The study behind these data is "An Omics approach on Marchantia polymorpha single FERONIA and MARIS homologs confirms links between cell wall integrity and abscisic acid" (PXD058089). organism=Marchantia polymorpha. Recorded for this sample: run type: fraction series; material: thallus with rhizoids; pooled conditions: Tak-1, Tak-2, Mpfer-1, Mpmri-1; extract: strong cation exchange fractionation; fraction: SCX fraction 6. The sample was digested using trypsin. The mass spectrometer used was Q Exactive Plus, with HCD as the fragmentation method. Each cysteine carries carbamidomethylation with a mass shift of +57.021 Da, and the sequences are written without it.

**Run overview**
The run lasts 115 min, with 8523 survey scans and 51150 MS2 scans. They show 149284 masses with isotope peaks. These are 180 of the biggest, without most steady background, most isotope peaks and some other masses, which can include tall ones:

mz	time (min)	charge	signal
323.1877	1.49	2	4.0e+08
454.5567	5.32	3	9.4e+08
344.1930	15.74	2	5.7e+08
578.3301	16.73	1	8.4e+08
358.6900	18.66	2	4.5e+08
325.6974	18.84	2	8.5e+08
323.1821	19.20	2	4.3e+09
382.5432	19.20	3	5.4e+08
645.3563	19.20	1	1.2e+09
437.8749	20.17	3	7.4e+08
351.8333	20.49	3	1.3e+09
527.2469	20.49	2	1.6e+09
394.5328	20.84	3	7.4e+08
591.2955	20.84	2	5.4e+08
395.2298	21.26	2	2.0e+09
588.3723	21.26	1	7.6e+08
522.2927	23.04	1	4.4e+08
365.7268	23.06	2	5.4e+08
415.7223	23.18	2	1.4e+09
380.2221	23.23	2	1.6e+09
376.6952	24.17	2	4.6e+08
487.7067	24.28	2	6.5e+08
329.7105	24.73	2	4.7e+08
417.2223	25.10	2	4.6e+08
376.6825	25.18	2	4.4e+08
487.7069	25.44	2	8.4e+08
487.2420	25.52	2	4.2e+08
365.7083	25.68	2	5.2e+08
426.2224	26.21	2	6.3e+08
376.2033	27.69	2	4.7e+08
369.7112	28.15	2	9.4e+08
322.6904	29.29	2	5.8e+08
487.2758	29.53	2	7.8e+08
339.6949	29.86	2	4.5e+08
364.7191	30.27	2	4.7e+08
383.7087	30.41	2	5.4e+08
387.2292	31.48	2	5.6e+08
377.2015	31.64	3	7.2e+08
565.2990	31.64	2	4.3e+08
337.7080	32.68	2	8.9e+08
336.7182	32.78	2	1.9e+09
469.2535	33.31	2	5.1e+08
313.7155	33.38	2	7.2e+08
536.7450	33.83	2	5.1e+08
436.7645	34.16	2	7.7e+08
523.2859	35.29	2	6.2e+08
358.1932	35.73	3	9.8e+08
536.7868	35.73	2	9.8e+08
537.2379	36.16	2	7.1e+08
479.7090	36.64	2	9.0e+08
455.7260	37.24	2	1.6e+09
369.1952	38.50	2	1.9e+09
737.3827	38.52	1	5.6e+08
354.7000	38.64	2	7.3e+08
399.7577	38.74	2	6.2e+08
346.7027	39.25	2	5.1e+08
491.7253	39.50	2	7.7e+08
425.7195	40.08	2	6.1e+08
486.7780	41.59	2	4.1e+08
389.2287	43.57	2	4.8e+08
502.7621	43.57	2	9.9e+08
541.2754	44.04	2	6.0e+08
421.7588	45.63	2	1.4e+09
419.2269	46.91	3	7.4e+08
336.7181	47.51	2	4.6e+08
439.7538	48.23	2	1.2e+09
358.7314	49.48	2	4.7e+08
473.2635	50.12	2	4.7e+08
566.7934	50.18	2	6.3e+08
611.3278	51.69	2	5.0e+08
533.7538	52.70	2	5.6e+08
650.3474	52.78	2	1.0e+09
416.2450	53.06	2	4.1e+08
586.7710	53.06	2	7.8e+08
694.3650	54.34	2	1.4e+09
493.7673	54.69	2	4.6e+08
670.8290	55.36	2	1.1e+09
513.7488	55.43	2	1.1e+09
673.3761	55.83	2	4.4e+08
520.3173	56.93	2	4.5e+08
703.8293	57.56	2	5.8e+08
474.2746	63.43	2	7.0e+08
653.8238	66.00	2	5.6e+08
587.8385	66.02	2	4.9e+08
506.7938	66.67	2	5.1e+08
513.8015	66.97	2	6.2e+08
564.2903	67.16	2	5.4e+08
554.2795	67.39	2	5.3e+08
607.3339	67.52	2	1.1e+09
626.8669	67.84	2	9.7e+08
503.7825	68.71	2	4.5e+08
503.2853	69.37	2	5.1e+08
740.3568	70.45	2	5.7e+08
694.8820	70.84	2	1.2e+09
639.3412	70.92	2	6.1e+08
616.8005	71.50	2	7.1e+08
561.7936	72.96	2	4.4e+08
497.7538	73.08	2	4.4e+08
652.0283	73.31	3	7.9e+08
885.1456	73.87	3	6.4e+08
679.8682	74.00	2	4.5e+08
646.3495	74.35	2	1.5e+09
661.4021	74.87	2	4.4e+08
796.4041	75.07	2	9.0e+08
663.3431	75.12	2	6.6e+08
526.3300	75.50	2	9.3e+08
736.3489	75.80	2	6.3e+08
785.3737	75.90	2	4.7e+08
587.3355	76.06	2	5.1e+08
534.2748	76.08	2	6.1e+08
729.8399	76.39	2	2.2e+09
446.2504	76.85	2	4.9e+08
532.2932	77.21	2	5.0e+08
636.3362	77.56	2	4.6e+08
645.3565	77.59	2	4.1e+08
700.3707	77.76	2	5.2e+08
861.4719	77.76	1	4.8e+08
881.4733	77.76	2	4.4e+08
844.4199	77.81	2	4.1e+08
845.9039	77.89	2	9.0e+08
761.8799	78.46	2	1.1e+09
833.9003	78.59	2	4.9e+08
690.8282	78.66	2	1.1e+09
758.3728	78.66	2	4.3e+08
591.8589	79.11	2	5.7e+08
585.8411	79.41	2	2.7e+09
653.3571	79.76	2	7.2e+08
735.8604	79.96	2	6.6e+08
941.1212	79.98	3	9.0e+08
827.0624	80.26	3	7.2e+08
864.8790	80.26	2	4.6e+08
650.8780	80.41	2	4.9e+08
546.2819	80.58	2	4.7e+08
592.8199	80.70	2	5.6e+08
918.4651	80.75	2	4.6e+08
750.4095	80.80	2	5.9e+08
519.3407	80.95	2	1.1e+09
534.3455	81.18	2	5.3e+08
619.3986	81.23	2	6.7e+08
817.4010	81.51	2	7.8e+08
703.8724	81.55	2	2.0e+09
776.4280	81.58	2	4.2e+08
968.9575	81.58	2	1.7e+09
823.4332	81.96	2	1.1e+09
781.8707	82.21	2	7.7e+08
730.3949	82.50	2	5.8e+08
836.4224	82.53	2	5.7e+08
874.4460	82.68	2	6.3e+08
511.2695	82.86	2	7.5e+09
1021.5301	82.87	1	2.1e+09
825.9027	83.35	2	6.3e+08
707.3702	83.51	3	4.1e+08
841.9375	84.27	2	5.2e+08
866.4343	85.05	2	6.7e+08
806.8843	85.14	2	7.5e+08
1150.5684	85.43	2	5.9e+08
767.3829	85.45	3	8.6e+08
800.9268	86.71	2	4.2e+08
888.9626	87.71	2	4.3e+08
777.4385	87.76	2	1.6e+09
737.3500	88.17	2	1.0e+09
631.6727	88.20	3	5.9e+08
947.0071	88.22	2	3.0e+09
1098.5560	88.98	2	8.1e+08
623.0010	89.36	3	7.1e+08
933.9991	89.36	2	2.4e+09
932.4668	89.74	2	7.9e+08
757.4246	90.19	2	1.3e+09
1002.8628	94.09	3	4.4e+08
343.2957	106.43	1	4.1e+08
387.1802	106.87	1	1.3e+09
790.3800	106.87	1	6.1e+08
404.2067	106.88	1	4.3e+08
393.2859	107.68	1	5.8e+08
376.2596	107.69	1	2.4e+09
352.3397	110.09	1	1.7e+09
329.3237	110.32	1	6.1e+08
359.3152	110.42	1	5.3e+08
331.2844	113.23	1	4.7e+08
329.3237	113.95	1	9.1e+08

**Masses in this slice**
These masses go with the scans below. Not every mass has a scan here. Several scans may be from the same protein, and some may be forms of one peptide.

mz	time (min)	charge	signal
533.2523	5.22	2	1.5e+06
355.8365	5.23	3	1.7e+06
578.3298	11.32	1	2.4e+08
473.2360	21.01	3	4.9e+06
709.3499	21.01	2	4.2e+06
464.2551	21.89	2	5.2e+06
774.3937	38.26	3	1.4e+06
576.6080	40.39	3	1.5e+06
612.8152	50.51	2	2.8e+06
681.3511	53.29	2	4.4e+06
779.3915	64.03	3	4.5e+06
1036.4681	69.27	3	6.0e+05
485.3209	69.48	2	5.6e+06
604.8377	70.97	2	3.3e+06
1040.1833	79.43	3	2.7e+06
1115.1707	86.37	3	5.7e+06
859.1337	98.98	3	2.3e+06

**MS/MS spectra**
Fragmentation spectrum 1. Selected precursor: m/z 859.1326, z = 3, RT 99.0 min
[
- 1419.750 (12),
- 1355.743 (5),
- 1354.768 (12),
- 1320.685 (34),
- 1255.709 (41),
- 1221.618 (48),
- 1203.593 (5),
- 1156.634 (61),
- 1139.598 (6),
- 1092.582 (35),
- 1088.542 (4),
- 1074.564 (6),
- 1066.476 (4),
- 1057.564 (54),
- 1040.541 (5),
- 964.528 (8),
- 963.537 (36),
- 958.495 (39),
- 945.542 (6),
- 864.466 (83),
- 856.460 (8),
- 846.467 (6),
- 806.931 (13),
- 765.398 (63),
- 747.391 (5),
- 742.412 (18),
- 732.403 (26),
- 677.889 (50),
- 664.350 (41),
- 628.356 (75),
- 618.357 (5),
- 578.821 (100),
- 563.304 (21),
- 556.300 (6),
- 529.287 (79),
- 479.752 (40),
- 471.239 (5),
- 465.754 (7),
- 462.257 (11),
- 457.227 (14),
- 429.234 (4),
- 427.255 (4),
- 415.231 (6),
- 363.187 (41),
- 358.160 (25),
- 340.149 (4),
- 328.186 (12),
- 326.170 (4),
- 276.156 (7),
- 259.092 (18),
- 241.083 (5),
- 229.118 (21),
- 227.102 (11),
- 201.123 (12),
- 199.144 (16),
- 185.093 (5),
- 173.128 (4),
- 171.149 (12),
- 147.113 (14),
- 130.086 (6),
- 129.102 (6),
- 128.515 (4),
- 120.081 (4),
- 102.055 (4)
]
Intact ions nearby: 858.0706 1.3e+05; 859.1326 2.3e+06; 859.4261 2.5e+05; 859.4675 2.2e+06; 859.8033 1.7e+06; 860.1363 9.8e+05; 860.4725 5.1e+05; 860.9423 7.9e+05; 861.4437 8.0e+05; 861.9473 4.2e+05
What each peak is: 864.466 (y8) | 765.398 (y7) | 1156.634 (b11) | 1057.564 (b10) | 1221.618 (y11) | 363.187 (y3) | 1255.709 (b12) | 664.350 (y6) | 958.495 (b9) | 963.537 (y9) | 1092.582 (y10) | 1320.685 (y12) | 732.403 (b7) | 358.160 (int(VEE)) | 563.304 (y5) | 229.118 (int(EV)) | 259.092 (int(EE)) | 199.144 (int(VV)) | 457.227 (int(VVEE)) | 147.113 (y1) | 328.186 (int(EVV)) | 171.149 (int(VV-28)) | 201.123 (int(VT)) | 1419.750 (y13) | 1354.768 (b13) | 462.257 (y4) | 227.102 (int(PE)) | 276.156 (y2) | 129.102 (y1-18) | 1139.598 (b11-17) | 846.467 (y8-18) | 1074.564 (y10-18) | 130.086 (y1-17) | 618.357 (b6) | 241.083 (int(EE-18)) | 1040.541 (b10-17) | 747.391 (y7-18) | 1203.593 (y11-18) | 326.170 (int(PEV)) | 173.128 (int(VT-28)) | 340.149 (int(VEE-18)) | 429.234 (int(EVVT)) | 427.255 (int(EVVV)) | 102.055 (immonium E)
Potential peptides:
* VPNPPLNPEVVVVEEVVTTTVSEK	good
* PVNPPLNPEVVVVEEVVTTTVSEK	speculative

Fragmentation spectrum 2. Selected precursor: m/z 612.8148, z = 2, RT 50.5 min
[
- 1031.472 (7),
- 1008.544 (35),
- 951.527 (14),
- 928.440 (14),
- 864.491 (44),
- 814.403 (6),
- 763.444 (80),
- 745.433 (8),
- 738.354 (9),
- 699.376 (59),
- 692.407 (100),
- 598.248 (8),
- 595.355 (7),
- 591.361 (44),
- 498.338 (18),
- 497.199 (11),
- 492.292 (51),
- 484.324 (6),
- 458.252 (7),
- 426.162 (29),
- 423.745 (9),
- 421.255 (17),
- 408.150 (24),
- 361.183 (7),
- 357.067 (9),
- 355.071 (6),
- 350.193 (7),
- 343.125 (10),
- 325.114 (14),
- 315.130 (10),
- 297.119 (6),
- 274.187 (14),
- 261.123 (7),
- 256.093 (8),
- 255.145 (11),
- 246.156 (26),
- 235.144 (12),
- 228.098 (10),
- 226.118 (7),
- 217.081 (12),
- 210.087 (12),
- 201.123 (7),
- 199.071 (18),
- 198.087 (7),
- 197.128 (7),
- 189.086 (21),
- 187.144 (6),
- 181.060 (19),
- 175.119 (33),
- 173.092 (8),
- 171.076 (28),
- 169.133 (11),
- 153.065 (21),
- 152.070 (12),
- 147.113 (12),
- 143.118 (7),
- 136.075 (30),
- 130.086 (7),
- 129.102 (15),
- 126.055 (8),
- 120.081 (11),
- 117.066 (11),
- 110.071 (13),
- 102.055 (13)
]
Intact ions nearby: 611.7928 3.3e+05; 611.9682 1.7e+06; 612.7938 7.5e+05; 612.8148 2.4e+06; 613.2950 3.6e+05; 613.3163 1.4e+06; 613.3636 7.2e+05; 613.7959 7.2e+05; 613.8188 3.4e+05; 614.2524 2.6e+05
What each peak is: 692.407 (y6) | 763.444 (y7) | 492.292 (y4) | 591.361 (y5) | 864.491 (y8) | 1008.544 (y10) | 175.119 (y1) | 189.086 (a2) | 199.071 (b2-18) | 421.255 (y3) | 274.187 (y2) | 951.527 (y9) | 102.055 (a1) | 217.081 (b2) | 120.081 (immonium F) | 343.125 (b4-18) | 423.745 (y8-18^2+) | 745.433 (y7-18) | 173.092 (int(TA)) | 256.093 (b3-18) | 201.123 (int(TV))
Potential peptides:
* ESGSTATVAFVR	firm

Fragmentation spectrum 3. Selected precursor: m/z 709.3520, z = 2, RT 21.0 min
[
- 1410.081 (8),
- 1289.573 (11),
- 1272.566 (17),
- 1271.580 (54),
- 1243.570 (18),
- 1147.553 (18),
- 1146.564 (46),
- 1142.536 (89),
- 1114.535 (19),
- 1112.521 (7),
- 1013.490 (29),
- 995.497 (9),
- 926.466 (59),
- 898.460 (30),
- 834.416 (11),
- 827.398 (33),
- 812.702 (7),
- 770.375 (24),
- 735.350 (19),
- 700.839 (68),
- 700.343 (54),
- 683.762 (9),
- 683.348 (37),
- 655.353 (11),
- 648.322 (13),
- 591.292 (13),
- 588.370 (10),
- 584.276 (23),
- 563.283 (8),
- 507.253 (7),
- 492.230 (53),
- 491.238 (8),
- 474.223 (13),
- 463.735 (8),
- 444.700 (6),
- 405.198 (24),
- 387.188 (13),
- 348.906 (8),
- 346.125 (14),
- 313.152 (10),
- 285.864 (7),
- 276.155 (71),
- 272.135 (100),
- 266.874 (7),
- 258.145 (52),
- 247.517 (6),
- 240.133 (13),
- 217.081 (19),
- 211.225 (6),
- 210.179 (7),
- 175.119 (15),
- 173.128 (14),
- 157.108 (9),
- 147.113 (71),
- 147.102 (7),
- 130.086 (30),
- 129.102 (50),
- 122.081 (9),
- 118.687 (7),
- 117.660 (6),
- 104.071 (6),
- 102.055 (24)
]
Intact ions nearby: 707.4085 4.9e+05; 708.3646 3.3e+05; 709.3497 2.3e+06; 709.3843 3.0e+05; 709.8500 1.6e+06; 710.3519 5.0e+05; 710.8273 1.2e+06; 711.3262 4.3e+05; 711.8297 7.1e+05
What each peak is: 272.135 (b2) | 1142.536 (b11) | 276.155 (y2) | 147.113 (y1) | 700.839 (p-17^2+) | 926.466 (b9) | 700.343 (p-18^2+) | 1271.580 (b12) | 492.230 (y4) | 258.145 (y2-18) | 129.102 (y1-18) | 1146.564 (y11) | 683.348 (b6) | 827.398 (b8) | 130.086 (y1-17) | 1013.490 (b10) | 102.055 (immonium E) | 405.198 (y3) | 770.375 (b7) | 584.276 (b5) | 735.350 (y7) | 217.081 (int(SE)) | 1243.570 (y12-18) | 346.125 (int(SEE)) | 648.322 (y6) | 474.223 (y4-18) | 387.188 (y3-18) | 591.292 (y5) | 655.353 (a6) | 834.416 (y8) | 313.152 (int(PSQ)) | 995.497 (b10-18) | 463.735 (b9^2+) | 507.253 (b10^2+)
Potential peptides:
* RDPSQVSGVSEEK	firm

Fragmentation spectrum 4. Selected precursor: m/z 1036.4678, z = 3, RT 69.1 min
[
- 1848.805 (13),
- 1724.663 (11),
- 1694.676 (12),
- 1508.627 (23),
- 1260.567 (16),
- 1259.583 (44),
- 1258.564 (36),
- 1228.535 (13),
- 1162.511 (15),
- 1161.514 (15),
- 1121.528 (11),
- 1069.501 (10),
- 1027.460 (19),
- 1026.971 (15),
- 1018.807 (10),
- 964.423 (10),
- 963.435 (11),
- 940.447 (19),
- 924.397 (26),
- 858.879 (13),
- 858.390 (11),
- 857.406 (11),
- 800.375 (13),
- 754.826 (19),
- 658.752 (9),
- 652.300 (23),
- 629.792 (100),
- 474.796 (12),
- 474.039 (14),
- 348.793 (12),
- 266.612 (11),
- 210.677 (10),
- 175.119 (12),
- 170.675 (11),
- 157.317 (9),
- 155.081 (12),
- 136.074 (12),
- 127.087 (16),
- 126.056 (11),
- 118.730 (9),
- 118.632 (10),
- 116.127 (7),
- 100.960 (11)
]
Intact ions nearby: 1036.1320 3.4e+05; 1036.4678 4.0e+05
What each peak is: 629.792 (y13^2+) | 1258.564 (y13) | 652.300 (b6) | 127.087 (a2) | 1162.511 (y12 isotope) | 1161.514 (y12) | 136.074 (immonium Y) | 155.081 (b2) | 175.119 (y1) | 858.390 (b17^2+) | 963.435 (y10)
Potential peptides:
* GPPDERPPPGPGGPYDEMPPTGPGGYGGQDR as its M+3 isotope	tentative

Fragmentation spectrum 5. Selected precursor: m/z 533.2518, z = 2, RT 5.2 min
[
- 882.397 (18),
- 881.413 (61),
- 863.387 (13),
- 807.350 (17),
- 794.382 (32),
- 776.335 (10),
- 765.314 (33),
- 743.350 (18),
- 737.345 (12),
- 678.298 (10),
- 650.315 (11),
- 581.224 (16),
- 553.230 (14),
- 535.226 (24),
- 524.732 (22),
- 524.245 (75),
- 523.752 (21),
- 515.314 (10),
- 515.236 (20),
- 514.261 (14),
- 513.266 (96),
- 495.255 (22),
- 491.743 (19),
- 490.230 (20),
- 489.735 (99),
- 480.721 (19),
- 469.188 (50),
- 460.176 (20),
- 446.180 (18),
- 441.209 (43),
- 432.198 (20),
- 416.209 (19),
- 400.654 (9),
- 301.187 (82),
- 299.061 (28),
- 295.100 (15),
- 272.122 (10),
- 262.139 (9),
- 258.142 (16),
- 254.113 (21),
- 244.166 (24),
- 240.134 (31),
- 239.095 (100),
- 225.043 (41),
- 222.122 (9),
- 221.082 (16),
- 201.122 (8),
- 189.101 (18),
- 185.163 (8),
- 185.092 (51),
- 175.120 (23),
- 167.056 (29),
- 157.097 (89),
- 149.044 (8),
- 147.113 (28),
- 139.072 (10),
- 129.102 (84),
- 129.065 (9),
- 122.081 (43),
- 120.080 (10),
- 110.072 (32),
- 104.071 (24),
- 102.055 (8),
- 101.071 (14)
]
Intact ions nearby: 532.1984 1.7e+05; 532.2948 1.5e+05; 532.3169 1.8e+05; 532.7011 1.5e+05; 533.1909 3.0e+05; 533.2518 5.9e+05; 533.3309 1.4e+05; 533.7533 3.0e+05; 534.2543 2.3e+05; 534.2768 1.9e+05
What each peak is: 489.735 (y10^2+) | 513.266 (y5) | 157.097 (a2) | 129.102 (y1-18) | 301.187 (y3) | 524.245 (p-18^2+) | 881.413 (y9) | 185.092 (b2) | 441.209 (y9^2+) | 765.314 (b8) | 110.072 (immonium H) | 794.382 (y8) | 147.113 (y1) | 535.226 (b6-18) | 244.166 (y2) | 524.732 (p-17^2+) | 254.113 (b3-18) | 432.198 (y9-18^2+) | 416.209 (y4) | 553.230 (b6) | 272.122 (b3)
Potential peptides:
* SPSGSHPN[+0.9840]GPK	firm

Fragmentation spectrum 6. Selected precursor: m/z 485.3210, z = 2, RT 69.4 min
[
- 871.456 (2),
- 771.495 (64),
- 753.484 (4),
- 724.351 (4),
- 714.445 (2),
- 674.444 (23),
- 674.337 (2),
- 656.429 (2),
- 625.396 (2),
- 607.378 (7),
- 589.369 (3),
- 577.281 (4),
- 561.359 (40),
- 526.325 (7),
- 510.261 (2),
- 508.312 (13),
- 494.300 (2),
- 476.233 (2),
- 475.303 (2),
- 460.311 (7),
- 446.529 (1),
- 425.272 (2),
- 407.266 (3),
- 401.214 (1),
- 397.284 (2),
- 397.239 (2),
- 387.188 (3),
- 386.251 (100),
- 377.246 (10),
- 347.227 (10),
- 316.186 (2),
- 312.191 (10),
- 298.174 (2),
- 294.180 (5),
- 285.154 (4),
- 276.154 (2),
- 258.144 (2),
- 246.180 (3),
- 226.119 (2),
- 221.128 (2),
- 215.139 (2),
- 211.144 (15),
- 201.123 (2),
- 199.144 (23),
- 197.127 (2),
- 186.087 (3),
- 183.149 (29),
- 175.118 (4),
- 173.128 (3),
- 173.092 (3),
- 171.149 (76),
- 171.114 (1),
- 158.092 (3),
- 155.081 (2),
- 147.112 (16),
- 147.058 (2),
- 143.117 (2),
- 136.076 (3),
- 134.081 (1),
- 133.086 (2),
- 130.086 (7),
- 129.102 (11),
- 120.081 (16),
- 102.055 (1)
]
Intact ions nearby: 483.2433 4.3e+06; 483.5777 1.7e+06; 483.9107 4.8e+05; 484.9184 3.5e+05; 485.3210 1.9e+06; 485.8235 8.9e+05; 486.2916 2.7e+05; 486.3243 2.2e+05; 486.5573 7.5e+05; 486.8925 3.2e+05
What each peak is: 386.251 (y7^2+) | 171.149 (a2) | 771.495 (y7) | 561.359 (y5) | 183.149 (int(PL-28)) | 674.444 (y6) | 199.144 (b2) | 147.112 (y1) | 211.144 (int(PL)) | 129.102 (y1-18) | 347.227 (y3) | 377.246 (y7-18^2+) | 312.191 (int(PLT)) | 526.325 (int(PLTIT)) | 460.311 (y4) | 130.086 (y1-17) | 294.180 (int(PLT-18)) | 753.484 (y7-18) | 246.180 (y2) | 173.128 (int(TV-28)) | 425.272 (int(PLTI)) | 316.186 (int(TIT)) | 656.429 (y6-18) | 201.123 (int(TV)) | 215.139 (int(LT)) | 298.174 (int(TIT-18)) | 197.127 (int(VP))
Potential peptides:
* VVPLTITVK	firm
Apparently also in the isolation window: NAVATASIFTAEEK (3+, m/z 484.58): 186.087 (b2) | 276.154 (y2) | 285.154 (b3) | 476.233 (y4) | 577.281 (y5) | 724.351 (y6)

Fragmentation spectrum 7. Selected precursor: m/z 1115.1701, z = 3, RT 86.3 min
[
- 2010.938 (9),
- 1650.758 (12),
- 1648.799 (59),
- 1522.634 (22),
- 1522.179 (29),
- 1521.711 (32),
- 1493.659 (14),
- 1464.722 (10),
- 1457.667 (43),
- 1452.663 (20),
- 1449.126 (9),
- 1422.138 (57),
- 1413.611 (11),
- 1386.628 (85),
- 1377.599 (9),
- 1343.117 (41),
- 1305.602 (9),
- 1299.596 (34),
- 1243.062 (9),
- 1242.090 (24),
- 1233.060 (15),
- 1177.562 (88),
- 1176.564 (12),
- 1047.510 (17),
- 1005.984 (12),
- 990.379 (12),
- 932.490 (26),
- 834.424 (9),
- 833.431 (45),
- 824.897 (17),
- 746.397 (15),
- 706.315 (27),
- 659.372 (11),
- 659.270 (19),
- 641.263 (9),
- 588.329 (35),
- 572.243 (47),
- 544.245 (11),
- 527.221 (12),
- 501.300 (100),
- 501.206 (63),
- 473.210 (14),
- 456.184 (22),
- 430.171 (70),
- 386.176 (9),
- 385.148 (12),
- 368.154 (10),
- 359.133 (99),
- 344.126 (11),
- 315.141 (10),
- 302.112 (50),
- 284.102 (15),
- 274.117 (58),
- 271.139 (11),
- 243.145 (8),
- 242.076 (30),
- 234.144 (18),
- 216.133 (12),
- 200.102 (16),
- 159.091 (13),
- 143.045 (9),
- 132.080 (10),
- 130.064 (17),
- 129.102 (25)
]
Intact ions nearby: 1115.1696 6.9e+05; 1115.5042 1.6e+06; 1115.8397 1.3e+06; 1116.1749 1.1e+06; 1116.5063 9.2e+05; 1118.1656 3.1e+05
What each peak is: 501.300 (y5) | 359.133 (b3) | 1177.562 (y22^2+) | 1386.628 (y26^2+) | 430.171 (b4) | 501.206 (b5) | 1648.799 (y16) | 274.117 (a2) | 1422.138 (y27^2+) | 302.112 (b2) | 572.243 (b6) | 833.431 (y9) | 1457.667 (y28^2+) | 1343.117 (y25^2+) | 588.329 (y6) | 1299.596 (y24^2+) | 1521.711 (y30^2+) | 706.315 (int(PMDFSK)) | 932.490 (y10) | 129.102 (y1-18) | 1242.090 (y23^2+) | 1452.663 (y14) | 659.270 (b7) | 234.144 (y2) | 824.897 (y16^2+) | 1047.510 (y11) | 200.102 (int(GAA)) | 1233.060 (y23-18^2+) | 746.397 (y8) | 284.102 (b2-18) | 473.210 (a5) | 159.091 (immonium W) | 1176.564 (y12) | 1005.984 (y19^2+) | 216.133 (y2-18) | 990.379 (b10) | 271.139 (int(GAAA)) | 344.126 (int(PMD)) | 1413.611 (b27-17^2+) | 659.372 (y7) | 544.245 (a6) | 315.141 (int(WGA)) | 1305.602 (y13) | 641.263 (b7-18) | 1449.126 (y28-17^2+) | 1377.599 (y26-18^2+)
Potential peptides:
* DWGAAASSDEPMDFSKPVFEEDVSSASPGLSK	firm

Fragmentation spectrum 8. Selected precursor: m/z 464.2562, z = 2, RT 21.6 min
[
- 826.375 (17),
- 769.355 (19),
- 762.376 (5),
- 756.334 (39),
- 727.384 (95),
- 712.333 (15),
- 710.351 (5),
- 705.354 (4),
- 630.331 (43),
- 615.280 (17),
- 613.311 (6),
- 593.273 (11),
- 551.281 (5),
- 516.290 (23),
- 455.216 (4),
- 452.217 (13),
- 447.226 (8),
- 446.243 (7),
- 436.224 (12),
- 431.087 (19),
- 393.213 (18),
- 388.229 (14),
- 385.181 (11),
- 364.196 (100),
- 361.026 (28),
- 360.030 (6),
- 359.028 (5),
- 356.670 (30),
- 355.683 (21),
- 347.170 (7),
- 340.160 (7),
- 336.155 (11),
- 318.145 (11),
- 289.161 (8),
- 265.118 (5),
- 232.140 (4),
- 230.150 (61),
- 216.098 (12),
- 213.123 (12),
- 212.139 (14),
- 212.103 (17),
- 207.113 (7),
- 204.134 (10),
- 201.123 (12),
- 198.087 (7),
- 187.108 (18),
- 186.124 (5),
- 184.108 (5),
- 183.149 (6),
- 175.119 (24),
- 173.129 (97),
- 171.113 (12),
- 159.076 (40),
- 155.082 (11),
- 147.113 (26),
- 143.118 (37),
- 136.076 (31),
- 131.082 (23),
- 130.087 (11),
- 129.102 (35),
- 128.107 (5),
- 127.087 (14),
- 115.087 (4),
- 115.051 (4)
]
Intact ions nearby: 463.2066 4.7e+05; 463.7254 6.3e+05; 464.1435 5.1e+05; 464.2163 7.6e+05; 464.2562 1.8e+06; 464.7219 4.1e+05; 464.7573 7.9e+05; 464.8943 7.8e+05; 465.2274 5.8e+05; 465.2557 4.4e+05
What each peak is: 364.196 (y6^2+) | 173.129 (a2) | 727.384 (y6) | 630.331 (y5) | 175.119 (y1) | 516.290 (y4) | 355.683 (y6-17^2+) | 388.229 (y3) | 201.123 (b2) | 289.161 (y2) | 340.160 (int(PNQ)) | 710.351 (y6-17)
Potential peptides:
* SIPNQVNR	good
Apparently also in the isolation window: TGGPYGTM[+15.9949]K (2+, m/z 464.22): 147.113 (y1) | 159.076 (b2) | 216.098 (b3) | 452.217 (y4) | 615.280 (y5) | 712.333 (y6) | 769.355 (y7) | 826.375 (y8)

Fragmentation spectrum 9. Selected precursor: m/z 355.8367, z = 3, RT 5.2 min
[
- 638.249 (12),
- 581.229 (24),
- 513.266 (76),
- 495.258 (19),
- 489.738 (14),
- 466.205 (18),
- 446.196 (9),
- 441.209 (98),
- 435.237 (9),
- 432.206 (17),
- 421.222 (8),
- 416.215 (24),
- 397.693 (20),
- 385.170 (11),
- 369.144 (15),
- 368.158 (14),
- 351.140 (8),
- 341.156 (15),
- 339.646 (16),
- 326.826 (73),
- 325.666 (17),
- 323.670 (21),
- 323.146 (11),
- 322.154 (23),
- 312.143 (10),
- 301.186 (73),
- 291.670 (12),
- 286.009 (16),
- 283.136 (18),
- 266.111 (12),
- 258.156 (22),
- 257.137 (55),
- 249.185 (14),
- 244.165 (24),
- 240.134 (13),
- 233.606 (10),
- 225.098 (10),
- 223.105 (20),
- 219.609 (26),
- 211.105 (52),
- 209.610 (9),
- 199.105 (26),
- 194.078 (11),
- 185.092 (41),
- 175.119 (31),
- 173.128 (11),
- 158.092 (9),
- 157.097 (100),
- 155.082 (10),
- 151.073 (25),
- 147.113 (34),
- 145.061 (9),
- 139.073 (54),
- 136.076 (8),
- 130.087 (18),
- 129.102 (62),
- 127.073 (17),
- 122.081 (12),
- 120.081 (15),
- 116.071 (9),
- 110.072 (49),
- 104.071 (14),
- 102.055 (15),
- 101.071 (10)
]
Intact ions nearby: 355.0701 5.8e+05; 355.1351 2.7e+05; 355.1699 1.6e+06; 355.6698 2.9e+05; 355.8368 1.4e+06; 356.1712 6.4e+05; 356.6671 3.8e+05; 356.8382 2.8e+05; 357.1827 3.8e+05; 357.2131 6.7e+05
Same neutral mass as scan 5, at another charge and at about the same time. Shared peaks include that scan's b2, y1, y2, y3, y4, y5, y9^2+ and y10^2+.
What each peak is: 157.097 (a2) | 441.209 (y9^2+) | 513.266 (y5) | 326.826 (y10^3+) | 301.186 (y3) | 129.102 (y1-18) | 257.137 (y5^2+) | 110.072 (immonium H) | 185.092 (b2) | 147.113 (y1) | 416.215 (y4) | 244.165 (y2) | 397.693 (y8^2+) | 466.205 (int(PSGSH)) | 130.087 (y1-17) | 325.666 (y6^2+) | 432.206 (y9-18^2+) | 489.738 (y10^2+) | 155.082 (int(GP)) | 225.098 (int(SH)) | 145.061 (int(SG))
Potential peptides:
* SPSGSHPN[+0.9840]GPK	firm

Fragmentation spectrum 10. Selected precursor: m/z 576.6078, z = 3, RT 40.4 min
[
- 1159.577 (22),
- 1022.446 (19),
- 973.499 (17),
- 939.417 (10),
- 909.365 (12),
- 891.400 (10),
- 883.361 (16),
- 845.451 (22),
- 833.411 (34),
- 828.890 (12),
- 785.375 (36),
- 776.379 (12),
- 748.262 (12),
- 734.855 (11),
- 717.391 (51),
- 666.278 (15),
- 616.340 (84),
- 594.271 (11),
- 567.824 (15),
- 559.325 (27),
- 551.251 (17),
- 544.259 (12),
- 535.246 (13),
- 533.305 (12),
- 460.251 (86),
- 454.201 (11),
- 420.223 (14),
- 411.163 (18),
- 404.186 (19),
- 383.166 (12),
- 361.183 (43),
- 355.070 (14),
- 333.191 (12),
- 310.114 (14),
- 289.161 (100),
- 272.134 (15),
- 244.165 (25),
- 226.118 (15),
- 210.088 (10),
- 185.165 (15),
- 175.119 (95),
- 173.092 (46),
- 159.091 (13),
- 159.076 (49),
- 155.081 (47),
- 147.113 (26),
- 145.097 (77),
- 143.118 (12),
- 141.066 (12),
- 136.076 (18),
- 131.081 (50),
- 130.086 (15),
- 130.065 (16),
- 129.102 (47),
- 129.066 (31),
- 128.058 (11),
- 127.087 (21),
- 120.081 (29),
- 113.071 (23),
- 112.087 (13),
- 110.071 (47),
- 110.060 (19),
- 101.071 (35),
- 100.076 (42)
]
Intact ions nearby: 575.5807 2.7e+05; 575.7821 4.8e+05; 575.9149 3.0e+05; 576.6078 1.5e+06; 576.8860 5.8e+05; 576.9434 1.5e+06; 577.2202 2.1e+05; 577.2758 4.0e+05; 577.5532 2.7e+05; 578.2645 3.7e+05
What each peak is: 175.119 (y1) | 460.251 (y4) | 616.340 (y6) | 717.391 (y7) | 131.081 (a2) | 159.076 (b2) | 110.071 (immonium H) | 361.183 (y3) | 785.375 (y14^2+) | 101.071 (immonium Q) | 559.325 (y5) | 845.451 (y8) | 1159.577 (y10) | 411.163 (int(TDGH)) | 973.499 (y9) | 883.361 (b8) | 272.134 (y2-18) | 310.114 (int(DGH)) | 159.091 (immonium W) | 112.087 (immonium R-17) | 141.066 (b2-18) | 776.379 (y14-18^2+) | 828.890 (y15^2+) | 734.855 (y13^2+)
Potential peptides:
* ASTDGHWQQTGVVADR	firm

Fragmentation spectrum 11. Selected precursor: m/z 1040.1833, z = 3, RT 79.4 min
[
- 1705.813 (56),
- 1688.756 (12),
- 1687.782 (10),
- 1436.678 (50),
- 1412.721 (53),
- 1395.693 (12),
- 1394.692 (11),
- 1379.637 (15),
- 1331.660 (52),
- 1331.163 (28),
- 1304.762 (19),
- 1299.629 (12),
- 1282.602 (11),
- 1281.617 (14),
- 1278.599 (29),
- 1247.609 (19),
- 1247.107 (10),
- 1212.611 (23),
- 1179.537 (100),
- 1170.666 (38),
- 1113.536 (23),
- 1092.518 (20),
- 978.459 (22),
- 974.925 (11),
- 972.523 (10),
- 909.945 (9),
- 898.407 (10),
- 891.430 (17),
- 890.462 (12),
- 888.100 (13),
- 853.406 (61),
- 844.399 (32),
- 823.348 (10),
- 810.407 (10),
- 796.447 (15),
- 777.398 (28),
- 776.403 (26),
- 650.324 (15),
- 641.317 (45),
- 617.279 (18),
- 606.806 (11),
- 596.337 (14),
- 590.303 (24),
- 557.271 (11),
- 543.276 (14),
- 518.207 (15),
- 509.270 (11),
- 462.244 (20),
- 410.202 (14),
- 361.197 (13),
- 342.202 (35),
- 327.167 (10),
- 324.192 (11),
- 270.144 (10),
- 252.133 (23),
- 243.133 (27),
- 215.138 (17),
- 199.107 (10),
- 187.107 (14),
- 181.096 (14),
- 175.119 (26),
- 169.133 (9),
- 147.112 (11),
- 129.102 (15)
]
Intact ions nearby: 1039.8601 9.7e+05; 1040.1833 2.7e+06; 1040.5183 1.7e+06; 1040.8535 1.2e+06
What each peak is: 1179.537 (y10) | 853.406 (y16^2+) | 1705.813 (y16) | 1412.721 (b14) | 1436.678 (y13) | 641.317 (b13-18^2+) | 844.399 (y16-18^2+) | 1278.599 (y11) | 776.403 (y6) | 175.119 (y1) | 590.303 (y4) | 1113.536 (b11) | 252.133 (int(PTA-18)) | 1212.611 (b12) | 978.459 (y8) | 1092.518 (y9) | 462.244 (y3) | 617.279 (b6) | 891.430 (y7) | 1379.637 (y12) | 518.207 (b5) | 650.324 (b13^2+) | 1281.617 (b13-18) | 181.096 (int(PT-18)) | 187.107 (b2) | 361.197 (y2) | 1395.693 (b14-17) | 1299.629 (b13) | 557.271 (b11^2+) | 1282.602 (b13-17) | 606.806 (b12^2+) | 199.107 (int(PT)) | 270.144 (int(PTA)) | 1687.782 (y16-18) | 327.167 (int(PTAG)) | 909.945 (y17^2+)
Potential peptides:
* VSSDEVKDGPVVSLPTAGTVSNSDSVQTWR as its M+1 isotope	firm

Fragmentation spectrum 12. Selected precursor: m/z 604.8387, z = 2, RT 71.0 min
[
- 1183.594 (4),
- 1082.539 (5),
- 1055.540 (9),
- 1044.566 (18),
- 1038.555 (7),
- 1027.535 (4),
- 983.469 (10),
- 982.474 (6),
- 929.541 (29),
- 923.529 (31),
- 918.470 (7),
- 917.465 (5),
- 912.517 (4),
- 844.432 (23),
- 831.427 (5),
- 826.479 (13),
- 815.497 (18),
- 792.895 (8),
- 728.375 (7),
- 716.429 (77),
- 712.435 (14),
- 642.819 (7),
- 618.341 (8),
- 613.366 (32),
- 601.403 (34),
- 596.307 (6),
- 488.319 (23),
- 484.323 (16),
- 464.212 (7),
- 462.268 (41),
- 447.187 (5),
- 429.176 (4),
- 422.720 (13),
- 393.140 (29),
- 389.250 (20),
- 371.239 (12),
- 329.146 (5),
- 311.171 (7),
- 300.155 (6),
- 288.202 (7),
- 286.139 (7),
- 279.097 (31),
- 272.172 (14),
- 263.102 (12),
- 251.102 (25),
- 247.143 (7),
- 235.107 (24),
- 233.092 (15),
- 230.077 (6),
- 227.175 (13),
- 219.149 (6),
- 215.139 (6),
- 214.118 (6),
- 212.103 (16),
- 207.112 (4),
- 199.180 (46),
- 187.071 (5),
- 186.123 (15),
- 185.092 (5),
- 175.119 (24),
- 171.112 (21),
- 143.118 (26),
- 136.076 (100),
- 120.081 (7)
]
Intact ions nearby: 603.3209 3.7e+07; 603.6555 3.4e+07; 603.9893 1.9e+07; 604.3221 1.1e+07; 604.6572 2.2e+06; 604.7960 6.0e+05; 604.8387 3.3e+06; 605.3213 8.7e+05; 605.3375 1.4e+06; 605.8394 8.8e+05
What each peak is: 462.268 (y8^2+) | 613.366 (y5) | 923.529 (y8) | 143.118 (a2) | 175.119 (y1) | 171.112 (b2) | 484.323 (y4) | 712.435 (y6) | 272.172 (y2) | 826.479 (y7) | 371.239 (y3) | 286.139 (b3) | 311.171 (int(PNV)) | 1038.555 (y9) | 596.307 (b6)
Potential peptides:
* GLDPNVEIVPR	good
Apparently also in the isolation window: YDNVDLVTIR (2+, m/z 604.32): 279.097 (b2) | 288.202 (y2) | 389.250 (y3) | 393.140 (b3) | 488.319 (y4) | 601.403 (y5) | 716.429 (y6) | 815.497 (y7) | 929.541 (y8) | 1044.566 (y9)

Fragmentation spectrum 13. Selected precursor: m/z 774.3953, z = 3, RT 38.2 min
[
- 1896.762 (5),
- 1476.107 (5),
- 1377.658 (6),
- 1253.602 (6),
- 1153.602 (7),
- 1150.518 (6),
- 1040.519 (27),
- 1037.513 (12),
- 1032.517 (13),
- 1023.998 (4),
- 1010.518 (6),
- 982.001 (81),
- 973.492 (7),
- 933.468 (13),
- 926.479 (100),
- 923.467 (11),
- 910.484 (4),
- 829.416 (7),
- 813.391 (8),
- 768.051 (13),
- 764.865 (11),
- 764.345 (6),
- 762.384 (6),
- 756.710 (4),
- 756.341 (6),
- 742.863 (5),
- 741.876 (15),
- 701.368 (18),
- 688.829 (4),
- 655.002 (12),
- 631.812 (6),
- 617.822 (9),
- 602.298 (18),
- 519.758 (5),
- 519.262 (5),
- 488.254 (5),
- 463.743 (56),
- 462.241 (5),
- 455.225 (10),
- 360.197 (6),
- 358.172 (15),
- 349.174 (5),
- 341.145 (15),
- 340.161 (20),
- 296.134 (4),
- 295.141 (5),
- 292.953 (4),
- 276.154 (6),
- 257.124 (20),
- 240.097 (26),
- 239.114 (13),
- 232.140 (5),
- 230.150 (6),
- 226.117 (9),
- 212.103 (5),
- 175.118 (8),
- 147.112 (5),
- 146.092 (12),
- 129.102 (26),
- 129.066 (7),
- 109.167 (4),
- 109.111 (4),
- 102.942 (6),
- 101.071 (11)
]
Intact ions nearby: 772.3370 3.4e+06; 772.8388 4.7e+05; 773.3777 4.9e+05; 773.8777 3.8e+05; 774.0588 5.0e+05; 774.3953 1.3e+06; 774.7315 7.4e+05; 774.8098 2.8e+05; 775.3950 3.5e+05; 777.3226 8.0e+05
What each peak is: 926.479 (y8) | 982.001 (y17^2+) | 463.743 (y8^2+) | 1040.519 (y9) | 240.097 (b2-17) | 340.161 (b3-18) | 257.124 (b2) | 602.298 (y5) | 701.368 (y6) | 358.172 (b3) | 341.145 (b3-17) | 768.051 (p-18^3+) | 1032.517 (y18^2+) | 239.114 (b2-18) | 933.468 (y16^2+) | 655.002 (y17^3+) | 101.071 (a1) | 455.225 (b4) | 226.117 (int(PQ)) | 175.118 (y1) | 1153.602 (y10) | 829.416 (y7) | 973.492 (y17-17^2+) | 360.197 (y3) | 1150.518 (b10-17) | 764.345 (b7-18) | 631.812 (b11-18^2+) | 1377.658 (b12-17) | 232.140 (y2) | 212.103 (int(NP)) | 488.254 (y4) | 1023.998 (y18-17^2+)
Potential peptides:
* QQTPPTEKEQLNPQVNQQGR as its M+1 isotope	firm

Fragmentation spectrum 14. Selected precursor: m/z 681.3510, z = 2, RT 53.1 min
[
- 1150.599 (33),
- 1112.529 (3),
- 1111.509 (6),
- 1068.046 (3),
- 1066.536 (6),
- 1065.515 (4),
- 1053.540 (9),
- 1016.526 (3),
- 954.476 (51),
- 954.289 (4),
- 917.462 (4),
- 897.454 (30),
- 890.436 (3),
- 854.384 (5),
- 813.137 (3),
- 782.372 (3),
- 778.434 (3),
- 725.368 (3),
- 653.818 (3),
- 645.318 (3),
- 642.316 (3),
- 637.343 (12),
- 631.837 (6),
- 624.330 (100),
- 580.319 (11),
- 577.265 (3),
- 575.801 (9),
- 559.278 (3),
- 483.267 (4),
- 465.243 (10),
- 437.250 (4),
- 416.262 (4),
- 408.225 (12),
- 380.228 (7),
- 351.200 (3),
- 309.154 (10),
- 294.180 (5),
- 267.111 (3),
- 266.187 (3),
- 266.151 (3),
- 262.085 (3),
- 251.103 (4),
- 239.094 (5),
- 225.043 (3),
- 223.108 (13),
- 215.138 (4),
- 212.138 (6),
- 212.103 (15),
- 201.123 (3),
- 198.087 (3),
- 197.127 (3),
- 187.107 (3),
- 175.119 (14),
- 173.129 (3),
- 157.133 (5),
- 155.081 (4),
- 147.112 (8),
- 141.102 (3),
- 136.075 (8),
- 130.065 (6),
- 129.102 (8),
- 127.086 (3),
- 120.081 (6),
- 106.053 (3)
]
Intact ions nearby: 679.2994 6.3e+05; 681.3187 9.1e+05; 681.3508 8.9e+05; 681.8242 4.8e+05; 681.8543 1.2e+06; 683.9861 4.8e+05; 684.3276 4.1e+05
What each peak is: 624.330 (y13^2+) | 954.476 (y10) | 1150.599 (y12) | 897.454 (y9) | 212.103 (b3) | 175.119 (y1) | 637.343 (y7) | 408.225 (b5) | 580.319 (y6) | 465.243 (b6) | 309.154 (b4) | 1053.540 (y11) | 575.801 (y12^2+) | 136.075 (immonium Y) | 380.228 (a5) | 294.180 (int(PPV)) | 155.081 (int(GP)) | 437.250 (a6) | 483.267 (y5) | 725.368 (b8) | 782.372 (b9) | 351.200 (int(GPPV)) | 127.086 (int(GP-28)) | 197.127 (int(PV))
Potential peptides:
* GGPPVGPYGPPGPGR	firm

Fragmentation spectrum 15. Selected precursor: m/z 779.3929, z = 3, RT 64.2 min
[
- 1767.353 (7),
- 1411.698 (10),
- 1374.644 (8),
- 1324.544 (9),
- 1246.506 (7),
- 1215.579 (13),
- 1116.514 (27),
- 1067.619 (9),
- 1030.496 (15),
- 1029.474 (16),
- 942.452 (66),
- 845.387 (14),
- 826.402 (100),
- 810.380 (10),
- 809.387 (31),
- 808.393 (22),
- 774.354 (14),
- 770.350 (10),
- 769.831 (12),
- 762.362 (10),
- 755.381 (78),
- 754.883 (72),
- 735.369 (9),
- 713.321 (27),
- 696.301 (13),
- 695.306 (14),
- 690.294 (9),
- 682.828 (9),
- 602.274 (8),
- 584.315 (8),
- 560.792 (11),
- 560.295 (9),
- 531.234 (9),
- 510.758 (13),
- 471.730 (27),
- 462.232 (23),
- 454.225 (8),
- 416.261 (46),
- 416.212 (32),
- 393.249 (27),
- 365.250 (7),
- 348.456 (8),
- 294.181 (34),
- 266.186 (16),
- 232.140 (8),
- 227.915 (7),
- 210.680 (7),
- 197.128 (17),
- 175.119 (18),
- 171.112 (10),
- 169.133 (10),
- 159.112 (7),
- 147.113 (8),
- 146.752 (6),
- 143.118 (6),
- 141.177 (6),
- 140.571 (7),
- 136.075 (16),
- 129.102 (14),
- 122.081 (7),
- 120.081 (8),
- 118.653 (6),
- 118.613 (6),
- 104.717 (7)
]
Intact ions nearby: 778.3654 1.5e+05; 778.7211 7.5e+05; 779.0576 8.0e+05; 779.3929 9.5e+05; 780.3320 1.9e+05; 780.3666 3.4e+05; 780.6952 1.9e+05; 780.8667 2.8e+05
What each peak is: 826.402 (b8) | 755.381 (y16^2+ isotope) | 754.883 (y16^2+) | 942.452 (y10) | 294.181 (int(PPV)) | 416.212 (y4) | 809.387 (b8-17) | 471.730 (y10^2+) | 1116.514 (y12) | 713.321 (b7) | 393.249 (int(PPVV)) | 462.232 (b9^2+) | 808.393 (b8-18) | 197.128 (int(PV)) | 1029.474 (y11) | 845.387 (y9) | 129.102 (y1-18) | 695.306 (b7-18) | 774.354 (y8) | 1215.579 (y13) | 696.301 (b7-17) | 510.758 (b10^2+) | 560.792 (b11^2+ isotope) | 169.133 (int(PV-28)) | 1411.698 (y15) | 560.295 (b11^2+) | 531.234 (y5) | 602.274 (y6) | 147.113 (y1)
Potential peptides:
* QSSHSSVIPPVVSSPATAADGPDK as its M+2 isotope	firm

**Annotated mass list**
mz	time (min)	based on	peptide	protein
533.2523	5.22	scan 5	SPSGSHPN[+0.9840]GPK	BAT2 N-terminal domain-containing protein (A0A176WN51)
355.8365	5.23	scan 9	SPSGSHPN[+0.9840]GPK	BAT2 N-terminal domain-containing protein (A0A176WN51)
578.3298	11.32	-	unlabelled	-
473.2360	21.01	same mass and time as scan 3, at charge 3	RDPSQVSGVSEEK	BAT2 N-terminal domain-containing protein (A0A176WN51)
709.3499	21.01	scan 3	RDPSQVSGVSEEK	BAT2 N-terminal domain-containing protein (A0A176WN51)
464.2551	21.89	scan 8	SIPNQVNR	BAT2 N-terminal domain-containing protein (A0A176WN51)
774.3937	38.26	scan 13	QQTPPTEKEQLNPQVNQQGR as its M+1 isotope	BAT2 N-terminal domain-containing protein (A0A176WN51)
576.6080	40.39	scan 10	ASTDGHWQQTGVVADR	BAT2 N-terminal domain-containing protein (A0A176WN51)
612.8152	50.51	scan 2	ESGSTATVAFVR	protein-serine/threonine phosphatase (A0AAF6BTY1)
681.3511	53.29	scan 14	GGPPVGPYGPPGPGR	BAT2 N-terminal domain-containing protein (A0A176WN51)
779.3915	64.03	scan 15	QSSHSSVIPPVVSSPATAADGPDK as its M+2 isotope	BAT2 N-terminal domain-containing protein (A0A176WN51)
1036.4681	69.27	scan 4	GPPDERPPPGPGGPYDEMPPTGPGGYGGQDR as its M+3 isotope (uncertain)	BAT2 N-terminal domain-containing protein (A0A176WN51), if the peptide is right
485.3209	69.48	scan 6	VVPLTITVK	BAT2 N-terminal domain-containing protein (A0A176WN51)
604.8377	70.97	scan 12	GLDPNVEIVPR	BAT2 N-terminal domain-containing protein (A0A176WN51)
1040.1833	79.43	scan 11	VSSDEVKDGPVVSLPTAGTVSNSDSVQTWR as its M+1 isotope	BAT2 N-terminal domain-containing protein (A0A176WN51)
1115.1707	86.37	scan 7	DWGAAASSDEPMDFSKPVFEEDVSSASPGLSK	BAT2 N-terminal domain-containing protein (A0A176WN51)
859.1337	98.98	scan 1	VPNPPLNPEVVVVEEVVTTTVSEK	BAT2 N-terminal domain-containing protein (A0A176WN51)

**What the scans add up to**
- Scans 1, 3, 5, 6, 7, 8, 9, 10, 11, 12, 13, 14 and 15: 12 peptides of BAT2 N-terminal domain-containing protein (AXG93_1487s1160, A0A176WN51). These scans cover residues 39-49, 354-368, 603-634, 661-673, 678-707, 824-847, 947-970, 1342-1350, 1432-1442, 1620-1639, 1672-1679 and 1875-1890 of its 2053 residues. Scan 4 may belong here too.